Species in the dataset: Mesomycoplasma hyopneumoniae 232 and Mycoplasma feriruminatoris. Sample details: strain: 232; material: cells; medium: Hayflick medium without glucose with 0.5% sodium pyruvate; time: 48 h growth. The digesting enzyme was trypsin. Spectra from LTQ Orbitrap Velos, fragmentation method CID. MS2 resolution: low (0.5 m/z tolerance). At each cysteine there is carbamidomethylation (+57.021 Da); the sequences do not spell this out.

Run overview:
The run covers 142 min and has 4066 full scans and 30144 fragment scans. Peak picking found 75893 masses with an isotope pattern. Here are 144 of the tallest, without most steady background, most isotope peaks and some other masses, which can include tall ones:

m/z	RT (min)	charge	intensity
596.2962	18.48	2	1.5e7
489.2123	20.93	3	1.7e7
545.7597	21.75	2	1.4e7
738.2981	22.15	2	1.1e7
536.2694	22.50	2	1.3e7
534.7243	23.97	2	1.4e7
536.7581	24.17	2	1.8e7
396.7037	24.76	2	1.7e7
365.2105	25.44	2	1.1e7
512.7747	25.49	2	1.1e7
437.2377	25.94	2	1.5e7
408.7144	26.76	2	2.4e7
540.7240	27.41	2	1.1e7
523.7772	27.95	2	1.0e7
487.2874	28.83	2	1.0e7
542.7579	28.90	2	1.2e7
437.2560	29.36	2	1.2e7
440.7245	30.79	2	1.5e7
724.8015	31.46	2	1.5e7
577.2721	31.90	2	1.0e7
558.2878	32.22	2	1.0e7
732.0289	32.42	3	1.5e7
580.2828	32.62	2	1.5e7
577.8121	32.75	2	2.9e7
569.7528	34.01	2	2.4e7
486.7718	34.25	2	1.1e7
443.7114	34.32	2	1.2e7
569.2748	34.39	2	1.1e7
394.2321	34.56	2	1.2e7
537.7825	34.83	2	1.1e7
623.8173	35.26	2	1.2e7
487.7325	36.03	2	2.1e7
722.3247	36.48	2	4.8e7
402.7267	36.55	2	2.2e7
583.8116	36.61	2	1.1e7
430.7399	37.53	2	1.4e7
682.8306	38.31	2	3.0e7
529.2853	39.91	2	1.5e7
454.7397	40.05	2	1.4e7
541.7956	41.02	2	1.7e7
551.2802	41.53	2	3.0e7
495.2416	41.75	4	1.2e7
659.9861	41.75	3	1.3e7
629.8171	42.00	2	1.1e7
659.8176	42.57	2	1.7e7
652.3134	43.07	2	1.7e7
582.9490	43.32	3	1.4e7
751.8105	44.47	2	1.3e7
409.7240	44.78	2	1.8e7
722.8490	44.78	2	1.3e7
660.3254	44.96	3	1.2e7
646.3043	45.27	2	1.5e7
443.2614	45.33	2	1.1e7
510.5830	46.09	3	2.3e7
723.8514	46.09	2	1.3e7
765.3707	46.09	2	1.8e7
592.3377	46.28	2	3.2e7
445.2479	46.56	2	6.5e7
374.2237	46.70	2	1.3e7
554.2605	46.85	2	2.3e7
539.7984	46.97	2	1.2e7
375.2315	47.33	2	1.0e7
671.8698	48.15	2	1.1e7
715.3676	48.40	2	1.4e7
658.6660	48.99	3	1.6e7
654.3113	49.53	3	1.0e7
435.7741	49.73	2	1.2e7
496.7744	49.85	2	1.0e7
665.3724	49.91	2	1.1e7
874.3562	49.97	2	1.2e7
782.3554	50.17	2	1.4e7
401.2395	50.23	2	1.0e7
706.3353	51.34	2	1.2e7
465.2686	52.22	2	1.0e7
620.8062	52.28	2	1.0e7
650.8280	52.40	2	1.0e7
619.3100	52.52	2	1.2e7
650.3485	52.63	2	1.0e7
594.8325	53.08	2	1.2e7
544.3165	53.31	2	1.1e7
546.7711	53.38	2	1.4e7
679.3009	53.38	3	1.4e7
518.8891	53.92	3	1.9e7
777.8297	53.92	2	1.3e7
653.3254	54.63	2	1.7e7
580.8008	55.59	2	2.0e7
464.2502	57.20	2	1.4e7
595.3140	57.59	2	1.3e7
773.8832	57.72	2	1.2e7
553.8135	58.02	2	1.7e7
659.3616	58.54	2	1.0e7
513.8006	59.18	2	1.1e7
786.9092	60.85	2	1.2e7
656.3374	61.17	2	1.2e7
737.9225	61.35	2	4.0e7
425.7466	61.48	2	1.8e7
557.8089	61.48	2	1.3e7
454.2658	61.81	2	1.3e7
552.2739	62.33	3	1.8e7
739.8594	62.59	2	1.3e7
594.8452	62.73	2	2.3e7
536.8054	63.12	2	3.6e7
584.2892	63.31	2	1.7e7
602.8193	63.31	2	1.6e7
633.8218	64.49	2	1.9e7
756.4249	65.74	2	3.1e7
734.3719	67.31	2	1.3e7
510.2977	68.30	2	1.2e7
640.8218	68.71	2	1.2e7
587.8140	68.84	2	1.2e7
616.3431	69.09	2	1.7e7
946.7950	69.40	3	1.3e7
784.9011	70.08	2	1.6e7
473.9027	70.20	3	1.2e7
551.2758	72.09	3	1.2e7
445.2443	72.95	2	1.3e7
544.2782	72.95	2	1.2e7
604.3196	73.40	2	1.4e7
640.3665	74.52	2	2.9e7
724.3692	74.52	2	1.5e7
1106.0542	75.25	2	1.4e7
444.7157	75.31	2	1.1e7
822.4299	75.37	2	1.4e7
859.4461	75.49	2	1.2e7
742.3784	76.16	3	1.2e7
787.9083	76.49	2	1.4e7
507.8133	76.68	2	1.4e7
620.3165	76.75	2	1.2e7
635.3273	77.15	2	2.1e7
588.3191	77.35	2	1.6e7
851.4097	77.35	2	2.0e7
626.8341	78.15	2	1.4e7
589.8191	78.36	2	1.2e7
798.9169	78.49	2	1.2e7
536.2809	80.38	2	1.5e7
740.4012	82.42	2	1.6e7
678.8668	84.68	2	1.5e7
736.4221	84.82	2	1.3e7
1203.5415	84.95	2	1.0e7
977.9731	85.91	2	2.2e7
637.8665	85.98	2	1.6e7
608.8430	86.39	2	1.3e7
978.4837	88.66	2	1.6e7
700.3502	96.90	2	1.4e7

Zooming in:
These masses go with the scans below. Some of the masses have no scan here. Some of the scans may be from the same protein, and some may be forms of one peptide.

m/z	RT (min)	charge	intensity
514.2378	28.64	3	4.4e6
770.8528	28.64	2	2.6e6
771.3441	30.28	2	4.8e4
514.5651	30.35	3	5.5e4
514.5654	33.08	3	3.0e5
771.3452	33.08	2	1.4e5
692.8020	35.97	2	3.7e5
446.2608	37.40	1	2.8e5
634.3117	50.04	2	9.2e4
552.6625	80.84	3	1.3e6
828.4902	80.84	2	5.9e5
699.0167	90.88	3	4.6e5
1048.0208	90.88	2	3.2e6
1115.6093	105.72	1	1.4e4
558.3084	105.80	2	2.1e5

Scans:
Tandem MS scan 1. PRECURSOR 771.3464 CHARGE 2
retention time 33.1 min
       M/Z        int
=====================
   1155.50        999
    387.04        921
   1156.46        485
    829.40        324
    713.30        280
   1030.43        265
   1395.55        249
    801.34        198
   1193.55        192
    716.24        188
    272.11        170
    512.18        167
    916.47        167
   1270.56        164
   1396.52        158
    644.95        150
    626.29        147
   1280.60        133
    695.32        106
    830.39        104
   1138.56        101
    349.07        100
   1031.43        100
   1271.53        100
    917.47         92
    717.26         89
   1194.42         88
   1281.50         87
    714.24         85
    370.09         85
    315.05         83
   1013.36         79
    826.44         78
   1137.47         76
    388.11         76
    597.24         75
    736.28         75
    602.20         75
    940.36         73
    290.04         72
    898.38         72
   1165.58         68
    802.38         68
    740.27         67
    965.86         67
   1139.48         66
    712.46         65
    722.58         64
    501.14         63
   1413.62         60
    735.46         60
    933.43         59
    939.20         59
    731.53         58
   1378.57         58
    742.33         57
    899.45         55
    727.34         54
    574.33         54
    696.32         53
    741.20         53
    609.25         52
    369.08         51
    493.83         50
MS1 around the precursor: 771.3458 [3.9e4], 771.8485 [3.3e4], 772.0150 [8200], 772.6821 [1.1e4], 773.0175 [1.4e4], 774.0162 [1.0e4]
Peak identities: {"y3": 349.07, "y4": 512.18, "y5": 626.29, "y6": 713.30, "y7": 826.44, "y8": 940.36, "y10": 1155.50, "y11": 1270.56, "b2": 272.11, "b3": 387.04, "b4": 501.14, "b5": 602.20, "b6": 716.24, "b7": 829.40, "b8": 916.47, "b9": 1030.43, "b10": 1193.55, "b10++": 597.24, "b11": 1280.60, "b12": 1395.55, "y5-NH3": 609.25, "y6-H2O": 695.32, "y10-H2O": 1137.47, "y10-NH3": 1138.56, "b3-H2O": 369.08, "b3-NH3": 370.09, "b8-H2O": 898.38, "b9-NH3": 1013.36, "b12-NH3": 1378.57, "a5": 574.33, "a7": 801.34, "a10": 1165.58, "b3 iso1": 388.11, "y6 iso1": 714.24, "b6 iso1": 717.26, "b7 iso1": 830.39, "b8 iso1": 917.47, "b9 iso1": 1031.43, "y10-NH3 iso1": 1139.48, "y10 iso1": 1156.46, "b10 iso1": 1194.42, "y11 iso1": 1271.53, "b11 iso1": 1281.50, "b12 iso1": 1396.52}
First choice: RDN(deam)NTNLSNYSDK
Estimated probability: 0.95
Also possible: RDNN(deam)TNLSNYSDK (0.05)
The peaks do not settle the modification site.

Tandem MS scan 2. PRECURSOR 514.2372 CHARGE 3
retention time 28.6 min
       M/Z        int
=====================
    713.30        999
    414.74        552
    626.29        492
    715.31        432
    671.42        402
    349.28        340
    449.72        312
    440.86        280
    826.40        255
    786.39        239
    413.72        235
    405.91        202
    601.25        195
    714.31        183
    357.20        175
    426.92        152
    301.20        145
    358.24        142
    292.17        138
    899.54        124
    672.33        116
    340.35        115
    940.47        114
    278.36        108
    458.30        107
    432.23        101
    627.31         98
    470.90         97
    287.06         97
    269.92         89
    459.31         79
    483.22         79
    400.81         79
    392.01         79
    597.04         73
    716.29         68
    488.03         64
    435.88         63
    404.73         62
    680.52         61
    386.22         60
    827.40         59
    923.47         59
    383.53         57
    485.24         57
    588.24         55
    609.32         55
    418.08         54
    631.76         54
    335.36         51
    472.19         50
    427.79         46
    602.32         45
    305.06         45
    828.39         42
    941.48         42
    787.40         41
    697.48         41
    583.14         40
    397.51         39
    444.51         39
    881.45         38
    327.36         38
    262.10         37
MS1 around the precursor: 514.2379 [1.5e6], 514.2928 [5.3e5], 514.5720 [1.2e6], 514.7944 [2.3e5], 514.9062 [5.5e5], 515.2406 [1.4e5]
Relative to scan 1, the neutral mass is about 0.99 Da lighter. Shared peaks include that scan's y3, y5, y6, y7 and y8.
Peak identities: {"y2": 262.10, "y3": 349.28, "y5": 626.29, "y6": 713.30, "y6++": 357.20, "y7": 826.40, "y7++": 413.72, "y8": 940.47, "y8++": 470.90, "b3": 386.22, "b5": 601.25, "b5++": 301.20, "b6": 715.31, "b7++": 414.74, "b8++": 458.30, "b4-NH3": 483.22, "b7-H2O++": 405.91, "b5 iso1": 602.32, "y5 iso1": 627.31, "y6 iso1": 714.31, "b6 iso1": 716.29, "y7 iso1": 827.40, "y8 iso1": 941.48}
First choice: RDNNTNLSNYSDK
Estimated probability: 0.99

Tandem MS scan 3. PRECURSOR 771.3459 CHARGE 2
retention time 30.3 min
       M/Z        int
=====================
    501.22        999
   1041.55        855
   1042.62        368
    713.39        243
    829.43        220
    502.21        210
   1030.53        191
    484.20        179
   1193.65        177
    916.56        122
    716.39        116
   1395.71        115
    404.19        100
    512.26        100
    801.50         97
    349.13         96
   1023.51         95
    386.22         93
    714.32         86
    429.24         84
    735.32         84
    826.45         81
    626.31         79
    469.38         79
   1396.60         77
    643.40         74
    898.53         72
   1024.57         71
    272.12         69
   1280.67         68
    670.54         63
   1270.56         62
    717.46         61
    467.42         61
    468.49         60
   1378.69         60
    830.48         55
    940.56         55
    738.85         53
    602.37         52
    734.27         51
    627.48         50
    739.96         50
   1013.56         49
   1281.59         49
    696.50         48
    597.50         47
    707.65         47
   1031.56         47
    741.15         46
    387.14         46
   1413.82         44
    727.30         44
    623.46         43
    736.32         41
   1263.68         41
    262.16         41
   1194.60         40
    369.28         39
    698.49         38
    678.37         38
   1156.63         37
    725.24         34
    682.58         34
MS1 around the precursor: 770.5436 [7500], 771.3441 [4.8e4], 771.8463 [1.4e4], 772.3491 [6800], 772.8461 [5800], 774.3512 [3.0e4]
The same precursor as scan 1, but 3 min earlier. A modification may sit on another residue here, which would move the fragments between the two sites. Shared peaks include scan 1's b12, y3, y4, y5, y6, y7, y8 and y11.
Peak identities: {"y2": 262.16, "y3": 349.13, "y4": 512.26, "y5": 626.31, "y6": 713.39, "y7": 826.45, "y8": 940.56, "y9": 1041.55, "y10": 1156.63, "y11": 1270.56, "b2": 272.12, "b3": 386.22, "b4": 501.22, "b5": 602.37, "b6": 716.39, "b7": 829.43, "b8": 916.56, "b9": 1030.53, "b10": 1193.65, "b11": 1280.67, "b12": 1395.71, "y9-H2O": 1023.51, "b3-NH3": 369.28, "b4-NH3": 484.20, "b8-H2O": 898.53, "b9-NH3": 1013.56, "b11-NH3": 1263.68, "b12-NH3": 1378.69, "a7": 801.50, "b4 iso1": 502.21, "y6 iso1": 714.32, "b6 iso1": 717.46, "b7 iso1": 830.48, "b9 iso1": 1031.56, "y9 iso1": 1042.62, "b10 iso1": 1194.60, "b11 iso1": 1281.59, "b12 iso1": 1396.60}
First choice: RDNN(deam)TNLSNYSDK
Estimated probability: 0.99

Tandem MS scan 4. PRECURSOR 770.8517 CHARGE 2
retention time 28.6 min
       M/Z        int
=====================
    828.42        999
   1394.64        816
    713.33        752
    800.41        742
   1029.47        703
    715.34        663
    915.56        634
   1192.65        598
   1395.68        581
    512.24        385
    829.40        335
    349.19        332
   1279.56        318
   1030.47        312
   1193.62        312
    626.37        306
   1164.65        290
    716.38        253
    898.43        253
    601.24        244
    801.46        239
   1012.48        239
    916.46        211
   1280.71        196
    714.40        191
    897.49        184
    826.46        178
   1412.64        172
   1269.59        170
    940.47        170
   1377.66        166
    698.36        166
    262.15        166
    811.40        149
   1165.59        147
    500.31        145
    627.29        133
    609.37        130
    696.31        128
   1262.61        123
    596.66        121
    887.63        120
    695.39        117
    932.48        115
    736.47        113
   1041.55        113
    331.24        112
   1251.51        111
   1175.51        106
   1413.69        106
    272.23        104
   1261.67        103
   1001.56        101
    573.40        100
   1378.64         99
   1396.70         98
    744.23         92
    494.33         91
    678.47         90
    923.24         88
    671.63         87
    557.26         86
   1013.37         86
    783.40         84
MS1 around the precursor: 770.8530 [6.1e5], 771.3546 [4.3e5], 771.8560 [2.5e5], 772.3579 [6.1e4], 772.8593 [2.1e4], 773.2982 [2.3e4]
Same neutral mass as scan 2, in a different charge state and at about the same time. Shared peaks include that scan's b5, b6, y2, y3, y5, y6, y7 and y8.
Peak identities: {"y2": 262.15, "y3": 349.19, "y4": 512.24, "y5": 626.37, "y6": 713.33, "y7": 826.46, "y8": 940.47, "y9": 1041.55, "y11": 1269.59, "b2": 272.23, "b4": 500.31, "b5": 601.24, "b6": 715.34, "b7": 828.42, "b8": 915.56, "b9": 1029.47, "b10": 1192.65, "b11": 1279.56, "b12": 1394.64, "y3-H2O": 331.24, "y4-H2O": 494.33, "y5-NH3": 609.37, "y6-NH3": 696.31, "b7-NH3": 811.40, "b8-H2O": 897.49, "b8-NH3": 898.43, "b9-NH3": 1012.48, "b10-NH3": 1175.51, "b11-H2O": 1261.67, "b11-NH3": 1262.61, "b12-NH3": 1377.66, "y5 iso1": 627.29, "y6 iso1": 714.40, "b6 iso1": 716.38, "b7 iso1": 829.40, "b8 iso1": 916.46, "b9-NH3 iso1": 1013.37, "b9 iso1": 1030.47, "b10 iso1": 1193.62, "b11 iso1": 1280.71, "b12-NH3 iso1": 1378.64, "b12 iso1": 1395.68}
First choice: RDNNTNLSNYSDK
Estimated probability: 0.99

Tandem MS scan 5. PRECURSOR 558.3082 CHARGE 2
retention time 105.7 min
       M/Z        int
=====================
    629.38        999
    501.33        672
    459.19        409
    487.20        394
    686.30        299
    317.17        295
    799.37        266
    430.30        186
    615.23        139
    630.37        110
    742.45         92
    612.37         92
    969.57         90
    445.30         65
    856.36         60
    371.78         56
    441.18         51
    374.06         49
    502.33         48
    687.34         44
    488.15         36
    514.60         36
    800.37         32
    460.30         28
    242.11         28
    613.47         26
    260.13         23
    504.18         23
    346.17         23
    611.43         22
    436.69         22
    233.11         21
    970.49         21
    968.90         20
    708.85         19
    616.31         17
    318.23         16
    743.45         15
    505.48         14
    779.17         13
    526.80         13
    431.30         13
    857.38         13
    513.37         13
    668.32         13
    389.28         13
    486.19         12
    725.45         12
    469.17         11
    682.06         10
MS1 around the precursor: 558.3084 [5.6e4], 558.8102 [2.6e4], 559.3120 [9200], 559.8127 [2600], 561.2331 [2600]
Peak identities: {"y2": 260.13, "y3": 317.17, "y4": 430.30, "y5": 501.33, "y6": 629.38, "y7": 742.45, "y7++": 371.78, "y8++": 445.30, "b3": 374.06, "b4": 487.20, "b5": 615.23, "b6": 686.30, "b7": 799.37, "b8": 856.36, "b9": 969.57, "y6-H2O": 611.43, "y6-NH3": 612.37, "b6-H2O": 668.32, "a3": 346.17, "a4": 459.19, "y4 iso1": 431.30, "b4 iso1": 488.15, "y5 iso1": 502.33, "y6-NH3 iso1": 613.47, "b5 iso1": 616.31, "y6 iso1": 630.37, "b6 iso1": 687.34, "y7 iso1": 743.45, "b7 iso1": 800.37, "b8 iso1": 857.38, "b9 iso1": 970.49}
First choice: (pyro)-QDFIQALGLK
Estimated probability: 0.99

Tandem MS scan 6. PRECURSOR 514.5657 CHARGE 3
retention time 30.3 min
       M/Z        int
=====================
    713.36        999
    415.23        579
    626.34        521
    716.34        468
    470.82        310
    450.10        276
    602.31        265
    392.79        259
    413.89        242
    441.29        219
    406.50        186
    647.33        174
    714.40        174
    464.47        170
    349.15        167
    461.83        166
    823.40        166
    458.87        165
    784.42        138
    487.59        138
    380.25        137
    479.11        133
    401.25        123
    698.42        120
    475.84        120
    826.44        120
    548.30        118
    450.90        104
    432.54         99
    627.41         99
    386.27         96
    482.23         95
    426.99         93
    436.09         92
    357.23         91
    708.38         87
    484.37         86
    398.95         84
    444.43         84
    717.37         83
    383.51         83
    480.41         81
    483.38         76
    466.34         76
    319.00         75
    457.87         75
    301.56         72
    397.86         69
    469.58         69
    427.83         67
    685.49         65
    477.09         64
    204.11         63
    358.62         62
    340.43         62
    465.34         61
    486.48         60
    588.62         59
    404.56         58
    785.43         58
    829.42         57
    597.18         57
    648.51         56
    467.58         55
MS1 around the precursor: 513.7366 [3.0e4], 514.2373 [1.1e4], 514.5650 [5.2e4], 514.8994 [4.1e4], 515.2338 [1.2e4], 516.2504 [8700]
The same neutral mass as scan 3, in a different charge state and at about the same time. The peaks in common include that scan's b3, b5, b6, b7, y3, y5, y6 and y7.
Peak identities: {"y3": 349.15, "y5": 626.34, "y6": 713.36, "y6++": 357.23, "y7": 826.44, "y7++": 413.89, "y8++": 470.82, "b3": 386.27, "b5": 602.31, "b6": 716.34, "b6++": 358.62, "b7": 829.42, "b7++": 415.23, "b8++": 458.87, "b12++": 698.42, "y5 iso1": 627.41, "y6 iso1": 714.40, "b6 iso1": 717.37}
First choice: RDNN(deam)TNLSNYSDK
Estimated probability: 0.65
Also possible: RDN(deam)NTNLSNYSDK (0.25)
The peaks do not settle the modification site.

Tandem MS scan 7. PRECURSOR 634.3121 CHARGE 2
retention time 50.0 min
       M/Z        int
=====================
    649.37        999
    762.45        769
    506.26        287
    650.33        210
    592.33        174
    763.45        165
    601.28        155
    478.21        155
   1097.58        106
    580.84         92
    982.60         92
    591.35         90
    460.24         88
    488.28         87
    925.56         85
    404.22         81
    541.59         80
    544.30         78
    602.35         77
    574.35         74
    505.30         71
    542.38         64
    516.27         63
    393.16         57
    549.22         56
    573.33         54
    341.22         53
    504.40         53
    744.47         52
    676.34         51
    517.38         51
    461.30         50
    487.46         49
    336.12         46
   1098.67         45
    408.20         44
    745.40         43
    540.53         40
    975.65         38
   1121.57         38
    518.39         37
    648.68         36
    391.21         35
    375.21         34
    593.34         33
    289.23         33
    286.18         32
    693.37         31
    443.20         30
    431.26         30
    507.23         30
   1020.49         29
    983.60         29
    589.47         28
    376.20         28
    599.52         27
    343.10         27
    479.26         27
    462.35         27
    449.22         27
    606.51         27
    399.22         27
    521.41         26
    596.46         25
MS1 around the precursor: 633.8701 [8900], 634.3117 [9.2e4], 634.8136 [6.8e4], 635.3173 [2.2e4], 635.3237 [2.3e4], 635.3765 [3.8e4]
Peak identities: {"y4": 505.30, "y5": 592.33, "y6": 649.37, "y7": 762.45, "y8": 925.56, "y9": 982.60, "y10": 1097.58, "b3": 286.18, "b5": 506.26, "b7": 676.34, "b8": 763.45, "b10": 1020.49, "b11": 1121.57, "y5-H2O": 574.35, "y7-H2O": 744.47, "b6-H2O": 601.28, "a5": 478.21, "a6": 591.35, "b5-H2O or y4-NH3": 488.28, "b5 iso1": 507.23, "y5 iso1": 593.34, "b6-H2O iso1": 602.35, "y6 iso1": 650.33, "y9 iso1": 983.60, "y10 iso1": 1098.67}
First choice: GLDGYIGSEQTK
Estimated probability: 0.99

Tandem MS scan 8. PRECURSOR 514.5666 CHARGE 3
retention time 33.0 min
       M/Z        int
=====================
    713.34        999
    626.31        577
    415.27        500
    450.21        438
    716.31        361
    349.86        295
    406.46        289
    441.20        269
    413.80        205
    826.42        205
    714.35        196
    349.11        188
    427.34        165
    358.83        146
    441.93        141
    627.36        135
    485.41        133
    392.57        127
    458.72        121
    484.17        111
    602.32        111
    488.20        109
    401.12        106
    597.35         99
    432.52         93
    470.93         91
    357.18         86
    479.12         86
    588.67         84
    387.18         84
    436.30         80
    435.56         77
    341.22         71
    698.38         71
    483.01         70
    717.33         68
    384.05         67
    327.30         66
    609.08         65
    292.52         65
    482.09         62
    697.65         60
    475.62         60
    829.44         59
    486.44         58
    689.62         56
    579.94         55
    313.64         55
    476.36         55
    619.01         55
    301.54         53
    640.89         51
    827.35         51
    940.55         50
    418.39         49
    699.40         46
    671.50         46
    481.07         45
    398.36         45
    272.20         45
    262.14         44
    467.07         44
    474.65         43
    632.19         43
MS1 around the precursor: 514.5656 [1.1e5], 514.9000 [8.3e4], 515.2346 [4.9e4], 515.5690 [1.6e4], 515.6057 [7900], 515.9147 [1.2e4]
The same neutral mass as scan 1, at another charge and at about the same time. The peaks in common include scan 1's b6, b7, b10++, y3, y5, y6, y7 and y8.
Peak identities: {"y2": 262.14, "y3": 349.11, "y5": 626.31, "y5++": 313.64, "y6": 713.34, "y6++": 357.18, "y7": 826.42, "y7++": 413.80, "y8": 940.55, "y8++": 470.93, "b2": 272.20, "b3": 387.18, "b5": 602.32, "b6": 716.31, "b6++": 358.83, "b7": 829.44, "b7++": 415.27, "b8++": 458.72, "b10++": 597.35, "b11++": 640.89, "b4-NH3": 484.17, "b6-H2O++": 349.86, "b7-H2O++": 406.46, "y5 iso1": 627.36, "y6 iso1": 714.35, "b6 iso1": 717.33, "y7 iso1": 827.35}
First choice: RDN(deam)NTNLSNYSDK
Estimated probability: 0.75
Also possible: RDNN(deam)TNLSNYSDK (0.20)
The peaks do not settle the modification site.

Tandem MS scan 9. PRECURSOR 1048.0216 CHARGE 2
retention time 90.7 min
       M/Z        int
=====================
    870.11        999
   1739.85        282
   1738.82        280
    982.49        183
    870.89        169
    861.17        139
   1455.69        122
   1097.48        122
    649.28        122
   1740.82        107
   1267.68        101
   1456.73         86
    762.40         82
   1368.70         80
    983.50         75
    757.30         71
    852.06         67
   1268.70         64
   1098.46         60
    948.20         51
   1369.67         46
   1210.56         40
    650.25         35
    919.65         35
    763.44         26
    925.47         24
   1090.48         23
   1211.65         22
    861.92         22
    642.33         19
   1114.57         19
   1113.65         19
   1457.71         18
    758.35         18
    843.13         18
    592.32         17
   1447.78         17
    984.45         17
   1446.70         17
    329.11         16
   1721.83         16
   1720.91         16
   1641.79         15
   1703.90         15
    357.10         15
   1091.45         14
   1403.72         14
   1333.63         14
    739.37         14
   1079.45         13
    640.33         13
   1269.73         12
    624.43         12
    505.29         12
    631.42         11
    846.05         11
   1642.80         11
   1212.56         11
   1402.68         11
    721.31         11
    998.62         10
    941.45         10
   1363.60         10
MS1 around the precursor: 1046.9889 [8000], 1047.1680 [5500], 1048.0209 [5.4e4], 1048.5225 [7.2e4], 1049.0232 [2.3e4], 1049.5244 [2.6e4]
Against scan 7, the neutral mass is about 827.42 Da heavier. Shared peaks include scan 7's y4, y5, y6, y7, y8, y9 and y10. Shifted by that mass: that scan's b5 to 1333.63 (b13 here).
Peak identities: {"y4": 505.29, "y5": 592.32, "y6": 649.28, "y7": 762.40, "y8": 925.47, "y9": 982.49, "y10": 1097.48, "y11": 1210.56, "y12": 1267.68, "y13": 1368.70, "y14": 1455.69, "y16": 1738.82, "y16++": 870.11, "y17++": 919.65, "y18++": 948.20, "b13": 1333.63, "b14": 1446.70, "y16-H2O++": 861.17, "y6 iso1": 650.25, "y7 iso1": 763.44, "y9 iso1": 983.50, "y10 iso1": 1098.46, "y11 iso1": 1211.65, "y12 iso1": 1268.70, "y13 iso1": 1369.67, "b14 iso1": 1447.78, "y14 iso1": 1456.73, "y16 iso1": 1739.85}
First choice: SIGVPWSTGLDGYIGSEQTK
Estimated probability: 0.99

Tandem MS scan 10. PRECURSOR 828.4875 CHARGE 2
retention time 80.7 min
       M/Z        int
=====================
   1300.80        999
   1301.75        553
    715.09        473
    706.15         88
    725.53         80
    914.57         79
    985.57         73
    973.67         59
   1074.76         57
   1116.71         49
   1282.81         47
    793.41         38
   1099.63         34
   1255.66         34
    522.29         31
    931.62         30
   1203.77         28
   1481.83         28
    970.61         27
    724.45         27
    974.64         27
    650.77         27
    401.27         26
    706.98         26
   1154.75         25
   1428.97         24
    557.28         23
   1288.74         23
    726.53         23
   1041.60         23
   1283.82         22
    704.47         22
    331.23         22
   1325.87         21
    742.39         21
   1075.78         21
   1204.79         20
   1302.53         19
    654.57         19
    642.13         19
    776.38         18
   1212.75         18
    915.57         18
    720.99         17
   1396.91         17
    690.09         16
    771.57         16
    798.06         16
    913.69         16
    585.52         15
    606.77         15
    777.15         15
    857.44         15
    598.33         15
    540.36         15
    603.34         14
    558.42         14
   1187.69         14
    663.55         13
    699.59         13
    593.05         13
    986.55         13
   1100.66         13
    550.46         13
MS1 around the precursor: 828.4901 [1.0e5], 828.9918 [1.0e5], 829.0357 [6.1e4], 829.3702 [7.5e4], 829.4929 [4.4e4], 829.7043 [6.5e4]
Peak identities: {"y3": 331.23, "y7": 725.53, "y9": 973.67, "y10": 1074.76, "y11": 1203.77, "y12": 1300.80, "y13": 1428.97, "y13++": 715.09, "b8": 931.62, "b10": 1099.63, "b11": 1212.75, "b12": 1325.87, "y12-H2O": 1282.81, "y13-H2O++": 706.15, "b8-NH3": 914.57, "a14": 1481.83, "y7 iso1": 726.53, "b8-NH3 iso1": 915.57, "y9 iso1": 974.64, "y10 iso1": 1075.78, "b10 iso1": 1100.66, "y11 iso1": 1204.79, "y12 iso1": 1301.75}
First choice: NIKPETFTPALIALK
Estimated probability: 0.99

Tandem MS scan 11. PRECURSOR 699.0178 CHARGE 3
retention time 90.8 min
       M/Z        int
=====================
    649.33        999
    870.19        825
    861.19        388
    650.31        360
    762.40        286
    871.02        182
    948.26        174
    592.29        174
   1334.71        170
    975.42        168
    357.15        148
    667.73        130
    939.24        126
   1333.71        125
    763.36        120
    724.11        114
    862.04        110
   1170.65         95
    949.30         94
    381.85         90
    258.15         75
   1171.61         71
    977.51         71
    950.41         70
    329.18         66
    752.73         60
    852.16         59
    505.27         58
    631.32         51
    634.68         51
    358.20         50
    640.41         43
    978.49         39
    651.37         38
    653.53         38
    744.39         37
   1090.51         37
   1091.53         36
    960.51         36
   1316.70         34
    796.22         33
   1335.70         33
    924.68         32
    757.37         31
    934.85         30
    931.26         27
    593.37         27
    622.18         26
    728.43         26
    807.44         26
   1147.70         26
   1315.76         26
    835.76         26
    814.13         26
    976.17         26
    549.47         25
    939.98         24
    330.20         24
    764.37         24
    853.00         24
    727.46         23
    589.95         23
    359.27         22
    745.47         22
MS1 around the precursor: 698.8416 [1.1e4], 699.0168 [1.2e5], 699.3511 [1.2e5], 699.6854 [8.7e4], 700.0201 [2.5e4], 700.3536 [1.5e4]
Same neutral mass as scan 9, at another charge and at about the same time. Recurring here: that scan's b13, y4, y5, y6, y7, y16++ and y18++.
Peak identities: {"y4": 505.27, "y5": 592.29, "y6": 649.33, "y7": 762.40, "y7++": 381.85, "y10++": 549.47, "y14++": 728.43, "y16++": 870.19, "y18++": 948.26, "b3": 258.15, "b4": 357.15, "b6": 640.41, "b7": 727.46, "b12": 1170.65, "b13": 1333.71, "b13++": 667.73, "b14++": 724.11, "b19++": 975.42, "y6-H2O": 631.32, "y7-H2O": 744.39, "y18-H2O++": 939.24, "a4": 329.18, "y5 iso1": 593.37, "y6 iso1": 650.31, "y7 iso1": 763.36, "b12 iso1": 1171.61}
First choice: SIGVPWSTGLDGYIGSEQTK
Estimated probability: 0.99

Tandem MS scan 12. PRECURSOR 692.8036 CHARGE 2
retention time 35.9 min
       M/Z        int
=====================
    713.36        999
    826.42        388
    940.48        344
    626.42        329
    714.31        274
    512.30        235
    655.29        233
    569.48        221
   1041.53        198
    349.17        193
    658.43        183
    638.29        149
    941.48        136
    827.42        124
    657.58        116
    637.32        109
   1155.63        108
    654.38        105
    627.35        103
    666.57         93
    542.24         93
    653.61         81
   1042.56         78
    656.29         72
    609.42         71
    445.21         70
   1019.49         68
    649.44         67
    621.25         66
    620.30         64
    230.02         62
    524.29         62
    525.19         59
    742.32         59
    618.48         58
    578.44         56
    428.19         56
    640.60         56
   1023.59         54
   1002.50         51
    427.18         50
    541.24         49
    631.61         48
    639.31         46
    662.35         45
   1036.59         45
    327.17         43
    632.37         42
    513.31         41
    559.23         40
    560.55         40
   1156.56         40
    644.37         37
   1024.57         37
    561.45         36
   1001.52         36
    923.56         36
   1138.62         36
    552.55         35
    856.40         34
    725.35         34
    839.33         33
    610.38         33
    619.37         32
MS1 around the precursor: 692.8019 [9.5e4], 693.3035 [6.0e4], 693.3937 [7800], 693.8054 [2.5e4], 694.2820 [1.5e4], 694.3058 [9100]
Against scan 4, the neutral mass is about 156.10 Da lighter. Shared peaks include scan 4's y3, y4, y5, y6, y7, y8 and y9. Moved by the same mass: scan 4's b5 to 445.21 (b4 here), b6 to 559.23 (b5 here), b10 to 1036.59 (b9 here).
Peak identities: {"y3": 349.17, "y4": 512.30, "y5": 626.42, "y6": 713.36, "y7": 826.42, "y8": 940.48, "y9": 1041.53, "y10": 1155.63, "y10++": 578.44, "b2": 230.02, "b4": 445.21, "b5": 559.23, "b9": 1036.59, "y9-H2O": 1023.59, "y10-NH3": 1138.62, "y10-H2O++": 569.48, "b3-NH3": 327.17, "b4-H2O": 427.18, "b4-NH3": 428.19, "b5-H2O": 541.24, "b5-NH3": 542.24, "b6-H2O": 654.38, "b6-NH3": 655.29, "b7-NH3": 742.32, "b8-NH3": 856.40, "b9-NH3": 1019.49, "a6": 644.37, "y4 iso1": 513.31, "y5 iso1": 627.35, "b6-NH3 iso1": 656.29, "y6 iso1": 714.31, "y7 iso1": 827.42, "y8 iso1": 941.48, "y9 iso1": 1042.56, "y10 iso1": 1156.56}
First choice: DNNTNLSNYSDK
Estimated probability: 0.99

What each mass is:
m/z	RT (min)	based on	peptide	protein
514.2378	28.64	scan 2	RDNNTNLSNYSDK	mhp493
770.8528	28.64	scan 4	RDNNTNLSNYSDK	mhp493
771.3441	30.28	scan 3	RDNN(deam)TNLSNYSDK	mhp493
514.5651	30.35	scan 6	RDNN(deam)TNLSNYSDK (site uncertain)	mhp493
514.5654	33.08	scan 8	RDN(deam)NTNLSNYSDK (site uncertain)	mhp493
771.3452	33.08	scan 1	RDN(deam)NTNLSNYSDK (site uncertain)	mhp493
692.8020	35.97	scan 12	DNNTNLSNYSDK	mhp493
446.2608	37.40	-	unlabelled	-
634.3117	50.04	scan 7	GLDGYIGSEQTK	mhp493
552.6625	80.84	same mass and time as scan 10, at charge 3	NIKPETFTPALIALK	mhp493
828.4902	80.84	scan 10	NIKPETFTPALIALK	mhp493
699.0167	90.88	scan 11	SIGVPWSTGLDGYIGSEQTK	mhp493
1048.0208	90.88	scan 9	SIGVPWSTGLDGYIGSEQTK	mhp493
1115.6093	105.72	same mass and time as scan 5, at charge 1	(pyro)-QDFIQALGLK	mhp493
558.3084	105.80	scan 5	(pyro)-QDFIQALGLK	mhp493

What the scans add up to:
- Scans 1, 2, 3, 4, 5, 6, 7, 8, 9, 10, 11 and 12: 6 peptides of Uncharacterized protein (mhp493, Q600G2, Mesomycoplasma hyopneumoniae). These scans cover residues 1400-1427, 1440-1459 and 1473-1482 of its 1879 residues.